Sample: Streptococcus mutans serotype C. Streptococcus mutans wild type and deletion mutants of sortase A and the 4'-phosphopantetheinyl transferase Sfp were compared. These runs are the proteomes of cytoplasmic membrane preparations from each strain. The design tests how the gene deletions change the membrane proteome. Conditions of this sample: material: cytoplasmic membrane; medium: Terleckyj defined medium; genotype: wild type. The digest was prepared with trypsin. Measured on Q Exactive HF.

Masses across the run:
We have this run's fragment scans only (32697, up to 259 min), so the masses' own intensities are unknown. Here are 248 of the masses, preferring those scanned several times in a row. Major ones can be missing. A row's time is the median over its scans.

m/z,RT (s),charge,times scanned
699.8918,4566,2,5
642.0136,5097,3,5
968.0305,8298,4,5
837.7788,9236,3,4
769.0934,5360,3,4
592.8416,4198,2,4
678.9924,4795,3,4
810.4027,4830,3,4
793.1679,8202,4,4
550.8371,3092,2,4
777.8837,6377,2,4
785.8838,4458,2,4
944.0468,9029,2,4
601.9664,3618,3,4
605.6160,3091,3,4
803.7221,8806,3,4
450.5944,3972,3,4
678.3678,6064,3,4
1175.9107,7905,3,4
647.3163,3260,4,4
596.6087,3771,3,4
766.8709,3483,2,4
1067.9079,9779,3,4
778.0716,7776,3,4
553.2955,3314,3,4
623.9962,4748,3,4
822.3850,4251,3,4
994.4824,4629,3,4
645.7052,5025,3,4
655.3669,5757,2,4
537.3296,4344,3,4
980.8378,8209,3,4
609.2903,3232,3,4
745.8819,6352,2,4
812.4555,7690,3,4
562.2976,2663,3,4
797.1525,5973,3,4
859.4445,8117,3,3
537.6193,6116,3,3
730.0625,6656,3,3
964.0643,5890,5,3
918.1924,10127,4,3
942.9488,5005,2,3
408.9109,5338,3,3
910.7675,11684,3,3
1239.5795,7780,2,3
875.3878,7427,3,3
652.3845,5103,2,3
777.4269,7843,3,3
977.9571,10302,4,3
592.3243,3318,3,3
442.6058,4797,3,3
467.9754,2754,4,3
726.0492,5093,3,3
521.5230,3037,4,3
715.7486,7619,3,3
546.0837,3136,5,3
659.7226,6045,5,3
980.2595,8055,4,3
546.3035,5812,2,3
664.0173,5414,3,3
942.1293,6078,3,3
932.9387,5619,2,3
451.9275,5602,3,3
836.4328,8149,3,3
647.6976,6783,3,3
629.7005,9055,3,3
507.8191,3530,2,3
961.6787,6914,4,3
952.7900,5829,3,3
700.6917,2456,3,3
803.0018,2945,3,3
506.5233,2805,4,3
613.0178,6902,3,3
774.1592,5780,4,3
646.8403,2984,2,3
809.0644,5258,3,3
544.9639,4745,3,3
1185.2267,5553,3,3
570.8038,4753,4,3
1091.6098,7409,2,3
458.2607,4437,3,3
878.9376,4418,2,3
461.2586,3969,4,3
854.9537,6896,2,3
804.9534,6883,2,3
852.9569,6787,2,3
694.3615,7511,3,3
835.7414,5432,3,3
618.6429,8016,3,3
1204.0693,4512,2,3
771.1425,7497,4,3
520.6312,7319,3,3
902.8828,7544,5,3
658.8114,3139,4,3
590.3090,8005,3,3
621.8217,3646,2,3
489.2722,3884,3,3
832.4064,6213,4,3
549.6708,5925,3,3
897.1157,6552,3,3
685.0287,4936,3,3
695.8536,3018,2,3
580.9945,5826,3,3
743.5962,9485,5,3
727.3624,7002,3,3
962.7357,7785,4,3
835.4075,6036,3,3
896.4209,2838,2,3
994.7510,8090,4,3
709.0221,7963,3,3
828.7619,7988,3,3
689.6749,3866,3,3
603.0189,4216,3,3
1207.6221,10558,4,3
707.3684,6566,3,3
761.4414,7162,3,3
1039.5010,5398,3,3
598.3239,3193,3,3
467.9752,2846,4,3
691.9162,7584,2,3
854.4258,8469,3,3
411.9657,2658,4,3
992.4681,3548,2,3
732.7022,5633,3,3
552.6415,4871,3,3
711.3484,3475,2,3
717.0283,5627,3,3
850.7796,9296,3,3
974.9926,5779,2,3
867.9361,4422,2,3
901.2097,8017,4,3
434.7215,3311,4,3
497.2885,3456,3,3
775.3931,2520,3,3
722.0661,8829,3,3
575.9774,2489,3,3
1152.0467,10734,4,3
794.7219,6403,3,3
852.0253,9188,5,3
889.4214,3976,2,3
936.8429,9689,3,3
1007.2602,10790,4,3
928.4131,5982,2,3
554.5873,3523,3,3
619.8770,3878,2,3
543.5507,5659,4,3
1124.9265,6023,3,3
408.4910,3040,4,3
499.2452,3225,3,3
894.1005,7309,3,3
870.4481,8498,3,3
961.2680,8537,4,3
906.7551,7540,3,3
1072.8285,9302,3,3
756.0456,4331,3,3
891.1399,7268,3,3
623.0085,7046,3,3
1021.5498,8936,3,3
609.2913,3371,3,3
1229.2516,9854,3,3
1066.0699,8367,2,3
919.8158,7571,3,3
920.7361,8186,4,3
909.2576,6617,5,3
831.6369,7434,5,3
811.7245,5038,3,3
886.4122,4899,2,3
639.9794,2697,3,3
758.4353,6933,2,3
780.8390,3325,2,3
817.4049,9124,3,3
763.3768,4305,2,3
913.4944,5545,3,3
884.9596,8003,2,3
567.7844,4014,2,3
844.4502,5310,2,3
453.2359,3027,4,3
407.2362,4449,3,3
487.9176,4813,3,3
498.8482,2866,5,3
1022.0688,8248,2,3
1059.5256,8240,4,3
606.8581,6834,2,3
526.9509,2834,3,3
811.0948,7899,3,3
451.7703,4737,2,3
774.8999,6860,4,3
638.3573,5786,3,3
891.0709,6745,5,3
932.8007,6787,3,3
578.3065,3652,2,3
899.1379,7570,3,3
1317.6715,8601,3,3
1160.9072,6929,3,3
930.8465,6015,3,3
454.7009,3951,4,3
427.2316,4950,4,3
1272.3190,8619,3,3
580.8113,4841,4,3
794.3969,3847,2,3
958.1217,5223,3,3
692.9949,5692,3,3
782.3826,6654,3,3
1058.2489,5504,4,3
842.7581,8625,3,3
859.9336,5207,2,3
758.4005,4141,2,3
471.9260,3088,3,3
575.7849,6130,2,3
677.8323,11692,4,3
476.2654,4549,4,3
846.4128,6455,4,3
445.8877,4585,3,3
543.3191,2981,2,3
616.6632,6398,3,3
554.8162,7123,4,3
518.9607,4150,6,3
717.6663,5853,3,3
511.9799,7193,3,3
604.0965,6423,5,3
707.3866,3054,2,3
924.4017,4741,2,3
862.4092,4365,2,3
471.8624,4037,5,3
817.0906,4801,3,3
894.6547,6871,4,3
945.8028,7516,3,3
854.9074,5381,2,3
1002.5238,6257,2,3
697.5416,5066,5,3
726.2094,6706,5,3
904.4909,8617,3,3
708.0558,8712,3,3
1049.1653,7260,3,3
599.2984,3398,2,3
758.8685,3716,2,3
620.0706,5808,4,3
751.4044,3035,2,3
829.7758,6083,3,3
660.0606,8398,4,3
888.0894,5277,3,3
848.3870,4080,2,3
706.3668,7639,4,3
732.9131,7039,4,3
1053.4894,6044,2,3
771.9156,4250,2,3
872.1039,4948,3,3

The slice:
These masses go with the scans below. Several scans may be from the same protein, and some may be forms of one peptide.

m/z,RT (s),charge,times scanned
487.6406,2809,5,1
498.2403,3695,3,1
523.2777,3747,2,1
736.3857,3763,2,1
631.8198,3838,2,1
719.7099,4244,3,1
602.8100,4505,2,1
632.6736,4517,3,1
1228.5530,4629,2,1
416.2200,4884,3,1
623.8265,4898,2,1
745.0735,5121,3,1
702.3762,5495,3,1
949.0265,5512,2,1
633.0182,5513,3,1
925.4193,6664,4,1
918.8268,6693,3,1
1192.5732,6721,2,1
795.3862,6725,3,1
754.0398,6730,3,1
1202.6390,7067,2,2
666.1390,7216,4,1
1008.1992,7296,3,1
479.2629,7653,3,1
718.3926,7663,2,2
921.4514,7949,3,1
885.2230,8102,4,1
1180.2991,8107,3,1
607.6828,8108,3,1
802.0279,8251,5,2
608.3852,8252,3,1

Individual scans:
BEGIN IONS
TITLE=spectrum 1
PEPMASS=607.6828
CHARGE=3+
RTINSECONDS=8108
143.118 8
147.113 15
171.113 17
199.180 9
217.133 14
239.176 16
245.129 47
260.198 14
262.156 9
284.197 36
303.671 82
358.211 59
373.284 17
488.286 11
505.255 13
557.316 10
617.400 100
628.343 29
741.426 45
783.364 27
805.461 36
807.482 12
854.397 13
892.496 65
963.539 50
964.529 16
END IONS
Interpretation: IGLLGFGTVASGMPFLLK
Probability: 99%
Other contenders: nothing close
From: Homoserine dehydrogenase (SMU_965, Q8DUG5)
Assignments:
  617.400 y5
  892.496 y8
  358.211 internal PFL
  963.539 y9
  245.129 internal PF
  741.426 b8-H2O
  284.197 b3
  805.461 y7
  171.113 b2
  373.284 y3
  147.113 y1
  217.133 internal PF-CO
  260.198 y2
  143.118 a2

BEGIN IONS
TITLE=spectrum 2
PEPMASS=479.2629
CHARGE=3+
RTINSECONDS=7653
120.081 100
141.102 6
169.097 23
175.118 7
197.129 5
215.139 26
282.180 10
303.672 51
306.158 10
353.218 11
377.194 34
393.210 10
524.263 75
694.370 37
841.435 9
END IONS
Interpretation: ELPALAFGLFAMR
Probability: 99%
Other contenders: nothing close
From: Pyrimidine-nucleoside phosphorylase (pdp, Q8DU33)
Assignments:
  120.081 Imm-F
  524.263 y4
  694.370 y6
  377.194 y3
  215.139 a2
  169.097 internal PA
  353.218 internal PALA
  282.180 internal LPA
  306.158 y2
  393.210 b4-H2O
  841.435 y7
  175.118 y1
  141.102 internal PA-CO

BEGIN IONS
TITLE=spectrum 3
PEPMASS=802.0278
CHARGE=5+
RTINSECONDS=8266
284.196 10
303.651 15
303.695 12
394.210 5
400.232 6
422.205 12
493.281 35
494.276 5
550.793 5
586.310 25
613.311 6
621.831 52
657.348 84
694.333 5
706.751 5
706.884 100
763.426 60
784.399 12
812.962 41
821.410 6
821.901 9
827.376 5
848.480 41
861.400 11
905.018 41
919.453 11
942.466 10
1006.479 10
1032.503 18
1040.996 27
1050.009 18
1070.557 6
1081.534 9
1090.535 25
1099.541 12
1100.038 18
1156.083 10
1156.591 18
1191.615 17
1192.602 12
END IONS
Interpretation: ENPVVINTIASHHGDVEAQSVIAVLVAAADALSSARPGAR
Probability: 90%
Other contenders: nothing close
From: Ribonuclease Y (rny, Q8DVK7)
Assignments:
  706.884 y15^2
  657.348 y14^2
  763.426 y16^2
  621.831 y13^2
  812.962 y17^2
  905.018 y19^2
  848.480 y18^2
  493.281 y10^2
  1040.996 b20-H2O^2
  1090.535 b21-H2O^2
  586.310 y12^2
  1050.009 b20^2
  1156.591 b22^2 iso1
  1100.038 b21^2 iso1
  1191.615 b23^2
  784.399 y8-NH3
  1099.541 b21^2
  422.205 b4-H2O
  284.196 internal VIA
  942.466 b18^2
  1156.083 b22^2
  613.311 y13-NH3^2
  400.232 y4
  550.793 y11^2

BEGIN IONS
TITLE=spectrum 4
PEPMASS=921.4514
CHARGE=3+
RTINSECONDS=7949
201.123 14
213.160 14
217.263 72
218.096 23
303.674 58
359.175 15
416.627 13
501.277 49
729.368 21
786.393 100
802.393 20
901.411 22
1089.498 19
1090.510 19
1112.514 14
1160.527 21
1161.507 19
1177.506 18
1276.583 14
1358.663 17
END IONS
Interpretation: none found

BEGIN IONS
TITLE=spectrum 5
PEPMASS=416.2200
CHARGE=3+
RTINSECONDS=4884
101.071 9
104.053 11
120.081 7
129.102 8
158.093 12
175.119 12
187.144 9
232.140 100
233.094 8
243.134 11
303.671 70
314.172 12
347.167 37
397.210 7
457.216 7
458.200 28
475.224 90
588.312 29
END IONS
Interpretation: MTLEALIQDGR
Probability: 99%
Other contenders: nothing close
From: Ribonuclease Y (rny, Q8DVK7)
Assignments:
  232.140 y2
  475.224 b4
  347.167 y3
  588.312 y5
  458.200 y4-NH3
  158.093 y1-NH3
  175.119 y1
  314.172 internal LEA
  243.134 internal LE
  104.053 Imm-M
  101.071 Imm-Q
  233.094 b2
  457.216 b4-H2O

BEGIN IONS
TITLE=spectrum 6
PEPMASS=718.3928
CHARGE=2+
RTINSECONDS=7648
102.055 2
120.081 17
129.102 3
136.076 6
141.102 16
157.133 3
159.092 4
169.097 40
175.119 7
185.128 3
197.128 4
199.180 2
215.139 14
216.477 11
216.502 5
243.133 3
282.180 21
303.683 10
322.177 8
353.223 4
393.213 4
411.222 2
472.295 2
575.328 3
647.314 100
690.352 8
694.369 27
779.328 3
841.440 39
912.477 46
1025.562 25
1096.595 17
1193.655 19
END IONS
Same neutral mass as scan 2, at another charge and at about the same time. Recurring here: scan 2's y1, y6 and y7.
Interpretation: ELPALAFGLFAMR
Probability: 99%
Other contenders: nothing close
From: Pyrimidine-nucleoside phosphorylase (pdp, Q8DU33)
Assignments:
  912.477 y8
  169.097 internal PA
  841.440 y7
  694.369 y6
  1025.562 y9
  282.180 internal LPA
  1193.655 y11
  120.081 Imm-F
  1096.595 y10
  141.102 internal PA-CO
  215.139 a2
  322.177 b3-H2O
  175.119 y1
  393.213 b4-H2O
  243.133 b2
  157.133 internal AL-CO
  185.128 internal AL
  411.222 b4
  102.055 a1

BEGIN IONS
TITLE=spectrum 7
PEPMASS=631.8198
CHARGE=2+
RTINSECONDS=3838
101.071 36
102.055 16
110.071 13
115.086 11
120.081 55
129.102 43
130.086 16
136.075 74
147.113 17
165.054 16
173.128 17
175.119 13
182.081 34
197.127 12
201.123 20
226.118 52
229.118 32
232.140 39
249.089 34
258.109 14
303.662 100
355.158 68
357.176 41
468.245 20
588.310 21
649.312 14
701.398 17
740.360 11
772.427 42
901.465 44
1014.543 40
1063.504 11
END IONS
Against scan 5, the neutral mass is about 15.99 Da heavier. Shared peaks include that scan's y1, y2 and y5.
Interpretation: M(ox)TLEALIQDGR
Probability: 90%
Other contenders: nothing close
From: Ribonuclease Y (rny, Q8DVK7)
Assignments:
  901.465 y8
  772.427 y7
  357.176 internal IQD
  1014.543 y9
  232.140 y2
  101.071 Imm-Q
  249.089 b2
  588.310 y5
  701.398 y6
  102.055 Imm-E
  175.119 y1

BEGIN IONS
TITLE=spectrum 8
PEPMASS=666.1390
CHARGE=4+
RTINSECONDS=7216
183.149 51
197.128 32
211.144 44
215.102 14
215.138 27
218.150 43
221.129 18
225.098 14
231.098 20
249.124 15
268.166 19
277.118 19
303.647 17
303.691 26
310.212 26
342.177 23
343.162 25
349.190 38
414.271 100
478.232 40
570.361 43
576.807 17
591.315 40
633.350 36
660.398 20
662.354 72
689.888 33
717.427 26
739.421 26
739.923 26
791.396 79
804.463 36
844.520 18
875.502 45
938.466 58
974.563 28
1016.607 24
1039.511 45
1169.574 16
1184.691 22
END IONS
Interpretation: HSTGGVGDKVTLILVPLVASFGVPVAK
Probability: 99%
Other contenders: nothing close
From: Pyrimidine-nucleoside phosphorylase (pdp, Q8DU33)
Assignments:
  414.271 y4
  938.466 b10
  183.149 internal PL-CO
  1039.511 b11
  875.502 y9
  211.144 internal PL
  570.361 y6
  218.150 y2
  633.350 b13^2
  804.463 y8
  689.888 b14^2
  197.128 internal VP
  974.563 y10
  215.138 internal TL
  310.212 internal LVP
  739.923 b15^2 iso1
  739.421 b15^2
  717.427 y7
  1184.691 y12
  268.166 internal PVA
  576.807 b12^2
  225.098 b2
Another precursor seems to contribute: VNQIGTLTETFEAIEMAK (3+, m/z 665.68): b3 342.177, y3 349.190, y4 478.232, y5 591.315, y6 662.354, y7 791.396

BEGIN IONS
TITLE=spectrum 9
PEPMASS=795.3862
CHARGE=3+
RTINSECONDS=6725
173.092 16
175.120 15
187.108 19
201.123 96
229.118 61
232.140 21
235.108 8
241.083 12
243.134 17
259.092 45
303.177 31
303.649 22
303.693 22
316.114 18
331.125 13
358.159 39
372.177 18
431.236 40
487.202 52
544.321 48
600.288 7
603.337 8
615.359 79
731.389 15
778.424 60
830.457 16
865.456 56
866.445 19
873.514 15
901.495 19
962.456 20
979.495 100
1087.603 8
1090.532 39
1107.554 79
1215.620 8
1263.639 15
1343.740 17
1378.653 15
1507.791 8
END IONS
Interpretation: DLEEIATSFDGVQNSYALQAGR
Probability: 99%
Other contenders: nothing close
From: Ribonuclease Y (rny, Q8DVK7)
Assignments:
  979.495 y9
  201.123 a2
  615.359 y6
  1107.554 y10
  229.118 b2
  778.424 y7
  865.456 y8
  487.202 b4
  544.321 y5
  259.092 internal EE
  431.236 y4
  358.159 b3
  1090.532 y10-NH3
  303.177 y3
  232.140 y2
  962.456 y9-NH3
  372.177 internal LEE
  243.134 internal LE
  173.092 internal AT
  175.120 y1
  1378.653 y13
  1263.639 y12
  241.083 internal EE-H2O
  235.108 internal SF
  600.288 b5

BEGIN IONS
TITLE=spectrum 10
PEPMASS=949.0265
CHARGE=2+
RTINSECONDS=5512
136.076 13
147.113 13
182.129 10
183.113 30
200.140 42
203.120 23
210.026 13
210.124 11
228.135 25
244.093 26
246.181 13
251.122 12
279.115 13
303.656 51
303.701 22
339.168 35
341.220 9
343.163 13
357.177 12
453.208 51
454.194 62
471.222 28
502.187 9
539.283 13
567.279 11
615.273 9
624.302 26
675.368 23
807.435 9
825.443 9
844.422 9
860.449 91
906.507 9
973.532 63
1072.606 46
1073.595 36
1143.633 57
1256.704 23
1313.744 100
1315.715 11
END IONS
Interpretation: QVQDIGLAVIGQSNDLVK
Probability: 99%
Other contenders: nothing close
From: Pyrimidine-nucleoside phosphorylase (pdp, Q8DU33)
Assignments:
  1313.744 y13
  860.449 y8
  973.532 y9
  454.194 b4-NH3
  1143.633 y11
  453.208 b4-H2O
  1072.606 y10
  200.140 a2
  339.168 b3-NH3
  471.222 b4
  244.093 internal QD
  624.302 b6-NH3
  228.135 b2
  675.368 y6
  147.113 y1
  246.181 y2
  343.163 internal VQD
  357.177 internal QDI
  210.124 b2-H2O
  567.279 b5-NH3
  807.435 b8-H2O
  906.507 b9-H2O
  825.443 b8
  341.220 internal GLAV

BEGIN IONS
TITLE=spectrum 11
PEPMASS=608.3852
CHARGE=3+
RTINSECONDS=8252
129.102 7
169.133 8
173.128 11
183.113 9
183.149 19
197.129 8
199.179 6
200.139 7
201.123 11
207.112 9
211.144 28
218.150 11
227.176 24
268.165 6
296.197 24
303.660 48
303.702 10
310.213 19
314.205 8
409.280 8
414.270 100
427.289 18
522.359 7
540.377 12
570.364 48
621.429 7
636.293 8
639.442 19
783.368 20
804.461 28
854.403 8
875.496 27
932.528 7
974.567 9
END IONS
Relative to scan 8, this peptide measures about 838.39 Da lighter. Recurring here: that scan's y2, y4, y6, y8, y9 and y10. Shifted by that mass: that scan's b11 to 201.123 (b2 here).
Interpretation: VTLILVPLVASFGVPVAK
Probability: 99%
Other contenders: nothing close
From: Pyrimidine-nucleoside phosphorylase (pdp, Q8DU33)
Assignments:
  414.270 y4
  570.364 y6
  211.144 internal PL
  804.461 y8
  875.496 y9
  296.197 b3-H2O
  227.176 internal LI
  310.213 internal LVP
  183.149 internal PL-CO
  639.442 b6
  427.289 b4
  540.377 b5
  173.128 a2
  201.123 b2
  218.150 y2
  183.113 b2-H2O
  974.567 y10
  197.129 internal VP
  314.205 b3
  409.280 b4-H2O
  169.133 internal VP-CO
  522.359 b5-H2O
  129.102 y1-H2O
  621.429 b6-H2O
  200.139 y2-H2O
  199.179 internal LI-CO
  268.165 internal PVA

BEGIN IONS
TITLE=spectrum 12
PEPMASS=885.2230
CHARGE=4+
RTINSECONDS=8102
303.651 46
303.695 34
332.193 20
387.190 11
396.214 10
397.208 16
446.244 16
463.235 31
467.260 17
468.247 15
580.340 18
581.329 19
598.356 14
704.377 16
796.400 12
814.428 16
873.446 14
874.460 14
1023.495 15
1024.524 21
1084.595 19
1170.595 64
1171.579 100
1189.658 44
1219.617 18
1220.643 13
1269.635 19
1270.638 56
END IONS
Interpretation: QTIAAITDMSQPLGQAIGNRLEVLEALQIMQGK
Probability: 90%
Other contenders: nothing close
From: Pyrimidine-nucleoside phosphorylase (pdp, Q8DU33)
Assignments:
  1189.658 y22^2
  463.235 y4
  332.193 y3
  1084.595 y20^2
  581.329 y15^3
  580.340 b6-H2O
  467.260 b5-H2O
  814.428 b8
  397.208 b4-NH3
  704.377 y6
  468.247 b5-NH3
  598.356 b6

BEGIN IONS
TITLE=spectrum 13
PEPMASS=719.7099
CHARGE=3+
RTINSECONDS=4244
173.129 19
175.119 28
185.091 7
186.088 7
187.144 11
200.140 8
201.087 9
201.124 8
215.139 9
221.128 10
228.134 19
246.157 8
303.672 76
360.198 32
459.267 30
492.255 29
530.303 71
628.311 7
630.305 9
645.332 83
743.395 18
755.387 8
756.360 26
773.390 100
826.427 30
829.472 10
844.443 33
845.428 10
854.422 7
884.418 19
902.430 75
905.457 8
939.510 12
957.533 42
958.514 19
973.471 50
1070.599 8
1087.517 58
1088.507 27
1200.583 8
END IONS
Interpretation: AKETAELTLLNAEQDAVNAR
Probability: 99%
Other contenders: nothing close
From: Ribonuclease Y (rny, Q8DVK7)
Assignments:
  773.390 y7
  645.332 y6
  902.430 y8
  530.303 y5
  1087.517 y10
  973.471 y9
  957.533 b9
  844.443 b8
  360.198 y3
  826.427 b8-H2O
  459.267 y4
  175.119 y1
  756.360 y7-NH3
  228.134 internal LN
  884.418 y8-H2O
  743.395 b7
  939.510 b9-H2O
  187.144 internal LT-CO
  630.305 b6
  215.139 internal LT
  201.087 internal AE
  1200.583 y11
  246.157 y2
  1070.599 b10
  200.140 b2
  755.387 y7-H2O
  186.088 internal NA
  628.311 y6-NH3

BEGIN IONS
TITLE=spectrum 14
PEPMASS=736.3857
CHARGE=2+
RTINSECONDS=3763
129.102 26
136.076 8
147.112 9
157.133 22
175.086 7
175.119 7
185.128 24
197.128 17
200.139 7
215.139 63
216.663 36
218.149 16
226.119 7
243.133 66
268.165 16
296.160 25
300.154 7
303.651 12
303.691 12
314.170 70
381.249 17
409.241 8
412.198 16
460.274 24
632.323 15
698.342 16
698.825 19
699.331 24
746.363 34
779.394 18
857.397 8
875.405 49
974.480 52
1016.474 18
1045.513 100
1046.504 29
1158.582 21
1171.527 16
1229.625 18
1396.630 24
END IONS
Interpretation: ELAIAVENGDLEAK
Probability: 99%
Other contenders: nothing close
From: RNA polymerase sigma factor SigA (sigA, O33662)
Assignments:
  1045.513 y10
  314.170 b3
  243.133 b2
  215.139 a2
  974.480 y9
  875.405 y8
  746.363 y7
  129.102 y1-H2O
  296.160 b3-H2O
  460.274 y4
  185.128 internal LA
  157.133 internal LA-CO
  1158.582 y11
  1229.625 y12
  218.149 y2
  632.323 y6
  147.112 y1
  857.397 y8-H2O
  409.241 b4-H2O
  300.154 internal AVE
  200.139 y2-H2O

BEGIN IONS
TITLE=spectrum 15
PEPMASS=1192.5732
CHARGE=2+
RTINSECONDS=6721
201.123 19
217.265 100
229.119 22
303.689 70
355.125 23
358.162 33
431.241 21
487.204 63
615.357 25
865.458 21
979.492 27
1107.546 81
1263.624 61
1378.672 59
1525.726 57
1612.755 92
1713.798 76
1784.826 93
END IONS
Same neutral mass as scan 9, in a different charge state and at about the same time. Shared peaks include scan 9's b4, y4, y6, y8, y9, y10, y12 and y13.
Interpretation: DLEEIATSFDGVQNSYALQAGR
Probability: 99%
Other contenders: nothing close
From: Ribonuclease Y (rny, Q8DVK7)
Assignments:
  1784.826 y17
  1612.755 y15
  1107.546 y10
  1713.798 y16
  487.204 b4
  1263.624 y12
  1378.672 y13
  1525.726 y14
  358.162 b3
  979.492 y9
  615.357 y6
  229.119 b2
  431.241 y4
  865.458 y8
  201.123 a2

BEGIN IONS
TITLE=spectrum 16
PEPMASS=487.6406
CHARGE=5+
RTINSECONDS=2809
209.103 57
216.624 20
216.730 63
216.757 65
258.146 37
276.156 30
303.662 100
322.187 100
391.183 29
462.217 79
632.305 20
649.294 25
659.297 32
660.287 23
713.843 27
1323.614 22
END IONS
Interpretation: IAHPDDVKSHYYFAINTADEK
Probability: 90%
Other contenders: nothing close
From: Homoserine dehydrogenase (SMU_965, Q8DUG5)
Assignments:
  322.187 b3
  462.217 y4
  209.103 internal AH
  258.146 y2-H2O
  659.297 y6-H2O
  276.156 y2
  391.183 y3
  713.843 b12^2
  649.294 b6
  660.287 y6-NH3
  632.305 b11^2

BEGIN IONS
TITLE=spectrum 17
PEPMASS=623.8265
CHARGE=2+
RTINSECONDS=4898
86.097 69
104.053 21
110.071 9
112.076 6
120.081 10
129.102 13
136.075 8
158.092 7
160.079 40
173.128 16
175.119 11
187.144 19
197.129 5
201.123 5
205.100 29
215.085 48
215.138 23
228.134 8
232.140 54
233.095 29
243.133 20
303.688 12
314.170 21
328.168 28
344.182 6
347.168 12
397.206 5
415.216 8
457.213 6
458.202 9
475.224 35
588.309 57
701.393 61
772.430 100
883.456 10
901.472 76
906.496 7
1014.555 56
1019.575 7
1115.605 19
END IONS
Same neutral mass as scan 5, at another charge and at about the same time. The peaks in common include scan 5's b2, b4, y1, y2, y3 and y5.
Interpretation: MTLEALIQDGR
Probability: 99%
Other contenders: nothing close
From: Ribonuclease Y (rny, Q8DVK7)
Assignments:
  772.430 b7
  901.472 y8
  86.097 Imm-L/I
  701.393 y6
  588.309 y5
  1014.555 y9
  232.140 y2
  215.085 b2-H2O
  475.224 b4
  233.095 b2
  205.100 a2
  328.168 b3-H2O
  215.138 internal TL
  104.053 Imm-M
  314.170 internal LEA
  243.133 internal LE
  187.144 internal TL-CO
  1115.605 y10
  347.168 y3
  175.119 y1
  883.456 b8-NH3
  458.202 y4-NH3
  415.216 internal TLEA
  158.092 y1-NH3
  344.182 internal TLE
  457.213 b4-H2O
  197.129 internal TL-H2O

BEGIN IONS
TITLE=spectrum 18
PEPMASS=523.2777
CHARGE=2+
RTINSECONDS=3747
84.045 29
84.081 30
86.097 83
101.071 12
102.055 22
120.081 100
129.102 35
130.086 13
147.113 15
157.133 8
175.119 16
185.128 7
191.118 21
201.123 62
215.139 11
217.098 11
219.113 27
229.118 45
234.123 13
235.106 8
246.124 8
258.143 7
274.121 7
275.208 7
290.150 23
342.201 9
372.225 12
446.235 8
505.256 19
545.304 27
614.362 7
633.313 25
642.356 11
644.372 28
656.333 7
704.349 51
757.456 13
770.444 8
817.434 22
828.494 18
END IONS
Interpretation: DLLAQAMQR
Probability: 99%
Other contenders: nothing close
From: Ribonuclease Y (rny, Q8DVK7)
Assignments:
  86.097 Imm-L/I
  201.123 a2
  704.349 y6
  229.118 b2
  84.045 Imm-Q-NH3
  633.313 y5
  817.434 y7
  505.256 y4
  175.119 y1
  101.071 Imm-Q
  342.201 b3
Another precursor seems to contribute: FAALVVVGDR (2+, m/z 523.80): b2 219.113, b3 290.150, y4 446.235, y5 545.304, y6 644.372, b8 757.456, y8 828.494

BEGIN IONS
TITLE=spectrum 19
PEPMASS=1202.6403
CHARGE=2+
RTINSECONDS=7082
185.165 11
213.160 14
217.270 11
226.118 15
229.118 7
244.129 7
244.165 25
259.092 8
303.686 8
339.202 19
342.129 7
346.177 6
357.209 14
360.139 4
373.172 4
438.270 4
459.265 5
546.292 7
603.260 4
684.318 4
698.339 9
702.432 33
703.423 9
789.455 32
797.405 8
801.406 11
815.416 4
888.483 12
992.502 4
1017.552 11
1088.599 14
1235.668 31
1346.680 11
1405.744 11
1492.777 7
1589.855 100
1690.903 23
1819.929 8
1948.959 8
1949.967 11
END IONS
Interpretation: LVGSVEETPSGIFAEVSPTFLPK
Probability: 99%
Other contenders: nothing close
From: Homoserine dehydrogenase (SMU_965, Q8DUG5)
Assignments:
  1589.855 y15
  702.432 y6
  789.455 y7
  1235.668 y11
  244.165 y2
  1690.903 y16
  339.202 b4-H2O
  226.118 internal VGS-H2O
  1088.599 y10
  213.160 b2
  357.209 b4
  1949.967 y18 iso1
  185.165 a2
  1017.552 y9
  1948.959 y18
  797.405 b8-H2O
  259.092 internal EE
  1819.929 y17
  244.129 internal VGS
  342.129 internal EET-H2O
  1492.777 y14
  229.118 internal VE
  346.177 internal PTF
  815.416 b8
  360.139 internal EET
  373.172 internal GSVE
  438.270 b5-H2O

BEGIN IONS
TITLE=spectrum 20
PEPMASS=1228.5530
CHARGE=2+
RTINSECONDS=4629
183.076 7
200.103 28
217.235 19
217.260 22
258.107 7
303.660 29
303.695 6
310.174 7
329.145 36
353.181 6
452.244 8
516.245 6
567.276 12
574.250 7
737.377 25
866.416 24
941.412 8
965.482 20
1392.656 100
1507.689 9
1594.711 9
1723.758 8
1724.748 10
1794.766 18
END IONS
Interpretation: AQELGYAESDPTNDVEGIDAAYK
Probability: 99%
Other contenders: nothing close
From: Homoserine dehydrogenase (SMU_965, Q8DUG5)
Assignments:
  1392.656 y13
  329.145 b3
  200.103 b2
  737.377 y7
  866.416 y8
  965.482 y9
  1794.766 y17
  567.276 y5
  1724.748 y16 iso1
  1507.689 y14
  1594.711 y15
  1723.758 y16
  452.244 y4
  183.076 b2-NH3
  310.174 y2
  258.107 internal QE

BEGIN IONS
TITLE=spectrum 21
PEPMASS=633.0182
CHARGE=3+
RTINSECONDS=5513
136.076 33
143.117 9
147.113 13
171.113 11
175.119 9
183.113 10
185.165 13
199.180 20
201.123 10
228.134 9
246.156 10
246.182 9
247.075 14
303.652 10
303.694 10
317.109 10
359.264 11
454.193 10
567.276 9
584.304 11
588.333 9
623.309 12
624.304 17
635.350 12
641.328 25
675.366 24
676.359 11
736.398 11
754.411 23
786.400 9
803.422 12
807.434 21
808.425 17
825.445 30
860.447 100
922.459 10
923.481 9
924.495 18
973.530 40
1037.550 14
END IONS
Same neutral mass as scan 10, at another charge and at about the same time. The peaks in common include scan 10's b2, b8, y1, y2, y6, y8 and y9.
Interpretation: QVQDIGLAVIGQSNDLVK
Probability: 99%
Other contenders: nothing close
From: Pyrimidine-nucleoside phosphorylase (pdp, Q8DU33)
Assignments:
  860.447 y8
  973.530 y9
  825.445 b8
  641.328 b6
  675.366 y6
  754.411 b7
  807.434 b8-H2O
  624.304 b6-NH3
  808.425 b8-NH3
  147.113 y1
  803.422 y7
  623.309 b6-H2O
  171.113 internal IG
  359.264 y3
  736.398 b7-H2O
  584.304 b5
  454.193 b4-NH3
  317.109 internal SND
  228.134 b2
  567.276 b5-NH3
  143.117 internal IG-CO
  786.400 y7-NH3
  246.182 y2
  588.333 y5

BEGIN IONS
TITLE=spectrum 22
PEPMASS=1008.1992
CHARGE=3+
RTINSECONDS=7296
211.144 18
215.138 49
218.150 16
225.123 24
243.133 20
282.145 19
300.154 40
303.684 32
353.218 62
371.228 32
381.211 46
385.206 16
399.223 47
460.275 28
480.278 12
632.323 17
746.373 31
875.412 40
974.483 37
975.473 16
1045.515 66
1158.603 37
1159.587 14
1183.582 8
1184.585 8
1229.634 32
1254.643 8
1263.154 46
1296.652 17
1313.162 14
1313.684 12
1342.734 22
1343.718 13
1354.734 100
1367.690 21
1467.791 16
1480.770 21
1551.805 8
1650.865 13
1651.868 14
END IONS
Compared with scan 14, this peptide measures about 1550.82 Da heavier. Shared peaks include that scan's y4, y6, y7, y8, y9, y10, y11 and y12.
Interpretation: EIGVVPLLTNEEEKELAIAVENGDLEAK
Probability: 99%
Other contenders: nothing close
From: RNA polymerase sigma factor SigA (sigA, O33662)
Assignments:
  1045.515 y10
  353.218 internal GVVP
  215.138 a2
  399.223 b4
  1263.154 y23^2
  381.211 b4-H2O
  300.154 b3
  875.412 y8
  974.483 y9
  1158.603 y11
  1229.634 y12
  371.228 a4
  746.373 y7
  460.275 y4
  225.123 b2-H2O
  1342.734 y13
  243.133 b2
  282.145 b3-H2O
  211.144 internal PL
  632.323 y6
  218.150 y2
  480.278 b5-H2O
  1254.643 y23-NH3^2
  1551.805 b14

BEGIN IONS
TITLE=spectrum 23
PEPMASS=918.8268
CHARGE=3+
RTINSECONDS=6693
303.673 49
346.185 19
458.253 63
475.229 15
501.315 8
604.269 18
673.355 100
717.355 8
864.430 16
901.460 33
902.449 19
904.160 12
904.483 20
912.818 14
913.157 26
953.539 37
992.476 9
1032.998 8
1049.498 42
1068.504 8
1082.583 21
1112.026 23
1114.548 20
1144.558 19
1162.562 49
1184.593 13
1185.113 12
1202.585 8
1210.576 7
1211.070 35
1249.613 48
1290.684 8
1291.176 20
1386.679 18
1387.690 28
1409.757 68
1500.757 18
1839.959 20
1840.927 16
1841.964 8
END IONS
Interpretation: VVLREQLDEVLDTLTDREENVLR
Probability: 90%
Other contenders: nothing close
From: RNA polymerase sigma factor SigA (sigA, O33662)
Assignments:
  673.355 y11^2
  1409.757 b12
  458.253 y7^2
  953.539 b8
  901.460 y15^2
  913.157 p-NH3^3
  1082.583 b9
  1839.959 b16
  1291.176 b22^2 iso1
  1114.548 y9-NH3
  912.818 p-H2O^3
  1184.593 b20^2
  501.315 y4
  1290.684 b22^2

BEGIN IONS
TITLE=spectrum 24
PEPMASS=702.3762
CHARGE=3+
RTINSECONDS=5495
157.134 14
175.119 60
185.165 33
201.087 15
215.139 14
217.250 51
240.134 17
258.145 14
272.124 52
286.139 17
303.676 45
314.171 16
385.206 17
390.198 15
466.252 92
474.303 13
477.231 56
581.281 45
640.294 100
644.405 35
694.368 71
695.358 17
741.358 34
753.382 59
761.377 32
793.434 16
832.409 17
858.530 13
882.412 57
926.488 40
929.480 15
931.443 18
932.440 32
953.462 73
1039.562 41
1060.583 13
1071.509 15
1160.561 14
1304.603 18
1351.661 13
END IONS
Interpretation: VGDLIQKGDLLAEIYSNEK
Probability: 99%
Other contenders: nothing close
From: Pyrimidine-nucleoside phosphorylase (pdp, Q8DU33)
Assignments:
  640.294 y5
  953.462 y8
  753.382 y6
  882.412 y7
  477.231 y4
  272.124 b3
  1039.562 b10
  926.488 b9
  385.206 b4
  286.139 internal GDL
  314.171 internal LAE
  201.087 internal AE
  390.198 y3
  258.145 y2-H2O
  1351.661 y12

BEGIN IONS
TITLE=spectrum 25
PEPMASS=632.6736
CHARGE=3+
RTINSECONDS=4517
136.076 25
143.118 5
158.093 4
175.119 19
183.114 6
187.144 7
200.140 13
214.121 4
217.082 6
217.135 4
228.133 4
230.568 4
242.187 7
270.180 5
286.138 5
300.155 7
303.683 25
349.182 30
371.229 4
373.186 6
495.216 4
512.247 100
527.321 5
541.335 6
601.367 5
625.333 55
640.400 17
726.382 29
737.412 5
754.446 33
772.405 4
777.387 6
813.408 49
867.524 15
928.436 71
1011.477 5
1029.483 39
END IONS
Interpretation: LKLDAVNLTDSTLYSSR
Probability: 99%
Other contenders: nothing close
From: Carbohydrate-binding domain-containing protein (SMU_63c, Q8DWI5)
Assignments:
  512.247 y4
  928.436 y8
  625.333 y5
  813.408 y7
  1029.483 y9
  754.446 b7
  349.182 y3
  726.382 y6
  136.076 Imm-Y
  175.119 y1
  640.400 b6
  867.524 b8
  200.140 internal NL-CO
  242.187 b2
  300.155 internal LDA
  217.082 internal TD
  541.335 b5
  286.138 internal DAV
  737.412 b7-NH3
  1011.477 y9-H2O
  228.133 internal NL
  214.121 internal VN
  158.093 y1-NH3
  495.216 y4-NH3

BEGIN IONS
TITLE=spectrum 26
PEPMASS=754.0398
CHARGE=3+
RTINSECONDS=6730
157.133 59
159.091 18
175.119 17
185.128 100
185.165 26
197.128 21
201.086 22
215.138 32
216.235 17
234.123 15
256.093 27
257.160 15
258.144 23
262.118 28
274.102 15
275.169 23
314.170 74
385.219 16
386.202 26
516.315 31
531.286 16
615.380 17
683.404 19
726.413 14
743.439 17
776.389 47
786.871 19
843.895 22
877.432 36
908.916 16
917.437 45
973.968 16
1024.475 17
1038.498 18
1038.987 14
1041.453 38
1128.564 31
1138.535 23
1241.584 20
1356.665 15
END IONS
Interpretation: LAEIFNSEDISFEQVLQQK plus a sodium ion in place of a proton (+21.982 Da), site not determined
Probability: 90%
Other contenders: nothing close
From: Homoserine dehydrogenase (SMU_965, Q8DUG5)
Assignments:
  185.128 b2
  314.170 b3
  157.133 a2
  917.437 y15^2
  1041.453 b9
  516.315 y4
  262.118 internal FN
  386.202 y3-NH3
  258.144 y2-NH3
  275.169 y2
  843.895 y14^2
  201.086 internal AE
  1241.584 b11
  786.871 y13^2
  1038.498 y17^2
  615.380 y5
  743.439 y6
  973.968 y16^2
  908.916 y15-NH3^2
  385.219 y3-H2O
  257.160 y2-H2O
  1356.665 y11
  234.123 internal FN-CO
  726.413 y6-NH3

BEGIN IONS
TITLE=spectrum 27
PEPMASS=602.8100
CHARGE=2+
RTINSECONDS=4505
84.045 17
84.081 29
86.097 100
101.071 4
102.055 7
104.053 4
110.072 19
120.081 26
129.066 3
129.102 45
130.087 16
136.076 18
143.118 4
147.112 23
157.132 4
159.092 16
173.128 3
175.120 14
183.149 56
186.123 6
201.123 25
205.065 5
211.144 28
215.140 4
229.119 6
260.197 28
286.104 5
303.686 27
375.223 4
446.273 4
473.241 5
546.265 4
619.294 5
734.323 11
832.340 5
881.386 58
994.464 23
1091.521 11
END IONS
Interpretation: IPIFDEDDLK
Probability: 99%
Other contenders: nothing close
From: 7-carboxy-7-deazaguanine synthase (queE, A0AAX1K464)
Assignments:
  86.097 Imm-L/I
  881.386 y7
  183.149 a2
  129.102 y1-H2O
  84.081 Imm-K-NH3
  211.144 b2
  260.197 y2
  120.081 Imm-F
  201.123 internal DL-CO
  147.112 y1
  994.464 y8
  84.045 Imm-E-H2O
  130.087 y1-NH3
  734.323 y6
  1091.521 y9
  102.055 Imm-E
  229.119 internal DL
  473.241 internal PIFD
  619.294 y5
  546.265 y9^2
  375.223 y3

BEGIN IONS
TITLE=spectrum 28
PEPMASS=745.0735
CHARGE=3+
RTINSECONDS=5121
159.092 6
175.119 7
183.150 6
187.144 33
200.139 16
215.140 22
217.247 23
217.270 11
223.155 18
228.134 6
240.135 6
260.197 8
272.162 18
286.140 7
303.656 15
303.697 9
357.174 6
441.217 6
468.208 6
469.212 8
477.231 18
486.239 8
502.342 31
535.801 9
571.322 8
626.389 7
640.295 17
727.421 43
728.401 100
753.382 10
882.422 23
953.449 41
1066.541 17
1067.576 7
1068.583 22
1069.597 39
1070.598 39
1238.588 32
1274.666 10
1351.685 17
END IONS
Relative to scan 24, the neutral mass is about 128.09 Da heavier. Shared peaks include scan 24's y4, y5, y6, y7 and y12.
Interpretation: KVGDLIQKGDLLAEIYSNEK
Probability: 90%
Other contenders: nothing close
From: Pyrimidine-nucleoside phosphorylase (pdp, Q8DU33)
Assignments:
  882.422 y7
  477.231 y4
  1351.685 y12
  1066.541 y9
  640.295 y5
  753.382 y6
  626.389 b6
  286.140 internal GDL

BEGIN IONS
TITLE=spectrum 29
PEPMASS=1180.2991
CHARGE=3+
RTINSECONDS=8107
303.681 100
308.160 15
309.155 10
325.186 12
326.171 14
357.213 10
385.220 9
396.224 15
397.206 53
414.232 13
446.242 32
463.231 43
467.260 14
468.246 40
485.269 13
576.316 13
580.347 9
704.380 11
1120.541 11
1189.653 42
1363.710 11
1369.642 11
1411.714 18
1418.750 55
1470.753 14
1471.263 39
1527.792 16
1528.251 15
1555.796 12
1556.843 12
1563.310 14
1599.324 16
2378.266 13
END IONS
Interpretation: QTIAAITDMSQ(deam)PLGQAIGNRLEVLEALQIMQGK
Probability: 35%
Other contenders: QTIAAITDMSQPLGQAIGNRLEVLEALQIMQGK as its M+1 isotope, 25%
From: Pyrimidine-nucleoside phosphorylase (pdp, Q8DU33), if the peptide is right
Assignments for the leading candidate:
  397.206 b4-NH3
  463.231 y4
  1189.653 y22^2
  468.246 b5-NH3
  1471.263 y27^2
  1411.714 y26-H2O^2
  1527.792 y28^2
  396.224 b4-H2O
  1563.310 y29^2
  467.260 b5-H2O
  326.171 b3-NH3
  576.316 y5
  485.269 b5
  414.232 b4
  325.186 b3-H2O
  357.213 internal TIAA
  580.347 b6-H2O

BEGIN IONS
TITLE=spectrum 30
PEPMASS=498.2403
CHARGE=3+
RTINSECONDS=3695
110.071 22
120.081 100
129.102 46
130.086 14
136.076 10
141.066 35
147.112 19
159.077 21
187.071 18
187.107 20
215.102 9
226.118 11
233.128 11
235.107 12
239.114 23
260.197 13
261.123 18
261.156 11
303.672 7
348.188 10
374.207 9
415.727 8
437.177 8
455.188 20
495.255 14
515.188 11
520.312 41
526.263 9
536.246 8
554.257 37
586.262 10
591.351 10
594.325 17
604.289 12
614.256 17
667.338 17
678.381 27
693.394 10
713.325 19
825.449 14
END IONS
Interpretation: ADVDFDHVVFSNK
Probability: 99%
Other contenders: nothing close
From: Carbohydrate-binding domain-containing protein (SMU_63c, Q8DWI5)
Assignments:
  120.081 Imm-F
  129.102 y1-H2O
  110.071 Imm-H
  159.077 a2
  147.112 y1
  187.071 b2
  594.325 y5
  130.086 y1-NH3
  495.255 y4
  604.289 y10^2
  515.188 internal DFDH
  261.156 y2
  348.188 y3
  693.394 y6
  415.727 y7^2
Another precursor seems to contribute: THSEVLFSAPYLK (3+, m/z 497.93): b2 239.114, y2 260.197, b4 455.188, y4 520.312, b5 554.257, y5 591.351, b6 667.338, y6 678.381, y7 825.449

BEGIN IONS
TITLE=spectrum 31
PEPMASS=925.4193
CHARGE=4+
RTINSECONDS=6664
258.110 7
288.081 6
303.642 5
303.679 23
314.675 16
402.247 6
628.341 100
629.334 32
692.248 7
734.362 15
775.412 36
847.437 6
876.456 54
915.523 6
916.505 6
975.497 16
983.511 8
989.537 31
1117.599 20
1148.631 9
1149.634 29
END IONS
Interpretation: no peptide assigned

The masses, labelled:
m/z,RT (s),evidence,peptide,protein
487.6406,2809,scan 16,IAHPDDVKSHYYFAINTADEK,Homoserine dehydrogenase (Q8DUG5)
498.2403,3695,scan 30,ADVDFDHVVFSNK,Carbohydrate-binding domain-containing protein (Q8DWI5)
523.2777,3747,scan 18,DLLAQAMQR,rny
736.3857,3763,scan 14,ELAIAVENGDLEAK,sigA
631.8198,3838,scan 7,M(ox)TLEALIQDGR,rny
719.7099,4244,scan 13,AKETAELTLLNAEQDAVNAR,rny
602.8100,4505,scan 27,IPIFDEDDLK,queE
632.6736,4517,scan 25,LKLDAVNLTDSTLYSSR,Carbohydrate-binding domain-containing protein (Q8DWI5)
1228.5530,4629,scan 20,AQELGYAESDPTNDVEGIDAAYK,Homoserine dehydrogenase (Q8DUG5)
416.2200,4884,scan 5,MTLEALIQDGR,rny
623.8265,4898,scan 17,MTLEALIQDGR,rny
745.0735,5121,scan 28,KVGDLIQKGDLLAEIYSNEK,pdp
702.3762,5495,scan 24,VGDLIQKGDLLAEIYSNEK,pdp
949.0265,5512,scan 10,QVQDIGLAVIGQSNDLVK,pdp
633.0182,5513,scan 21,QVQDIGLAVIGQSNDLVK,pdp
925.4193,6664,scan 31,unlabelled,-
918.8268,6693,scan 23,VVLREQLDEVLDTLTDREENVLR,sigA
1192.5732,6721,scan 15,DLEEIATSFDGVQNSYALQAGR,rny
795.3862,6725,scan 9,DLEEIATSFDGVQNSYALQAGR,rny
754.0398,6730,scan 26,"LAEIFNSEDISFEQVLQQK plus a sodium ion in place of a proton (+21.982 Da), site not determined",Homoserine dehydrogenase (Q8DUG5)
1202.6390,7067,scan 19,LVGSVEETPSGIFAEVSPTFLPK,Homoserine dehydrogenase (Q8DUG5)
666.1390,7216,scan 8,HSTGGVGDKVTLILVPLVASFGVPVAK,pdp
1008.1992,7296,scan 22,EIGVVPLLTNEEEKELAIAVENGDLEAK,sigA
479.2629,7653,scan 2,ELPALAFGLFAMR,pdp
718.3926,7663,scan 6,ELPALAFGLFAMR,pdp
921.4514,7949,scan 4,unlabelled,-
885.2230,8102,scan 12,QTIAAITDMSQPLGQAIGNRLEVLEALQIMQGK,pdp
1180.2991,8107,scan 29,QTIAAITDMSQ(deam)PLGQAIGNRLEVLEALQIMQGK (only a guess),"pdp, if the peptide is right"
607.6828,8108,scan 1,IGLLGFGTVASGMPFLLK,Homoserine dehydrogenase (Q8DUG5)
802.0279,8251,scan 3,ENPVVINTIASHHGDVEAQSVIAVLVAAADALSSARPGAR,rny
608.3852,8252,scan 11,VTLILVPLVASFGVPVAK,pdp

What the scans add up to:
- Scans 1, 16, 19, 20 and 26: 5 peptides of Homoserine dehydrogenase (SMU_965, Q8DUG5). These scans cover residues 5-22, 184-206, 249-271, 340-360 and 366-384 of its 428 residues.
- Scans 2, 6, 8, 10, 11, 12, 21, 24 and 28: 7 peptides of Pyrimidine-nucleoside phosphorylase (pdp, Q8DU33). These scans cover residues 82-108, 142-159, 231-263, 341-353 and 376-395 of its 425 residues. Scan 29 may belong here too.
- Scans 3, 5, 7, 9, 13, 15, 17 and 18: 5 peptides of Ribonuclease Y (rny, Q8DVK7). These scans cover residues 29-48, 207-215, 283-293, 410-449 and 462-483 of its 535 residues.
- Scans 14, 22 and 23: 3 peptides of RNA polymerase sigma factor SigA (sigA, O33662). These scans cover residues 107-134 and 296-318 of its 371 residues.
- Scans 25 and 30: 2 peptides of Carbohydrate-binding domain-containing protein (SMU_63c, Q8DWI5). These scans cover residues 229-245 and 539-551 of its 613 residues.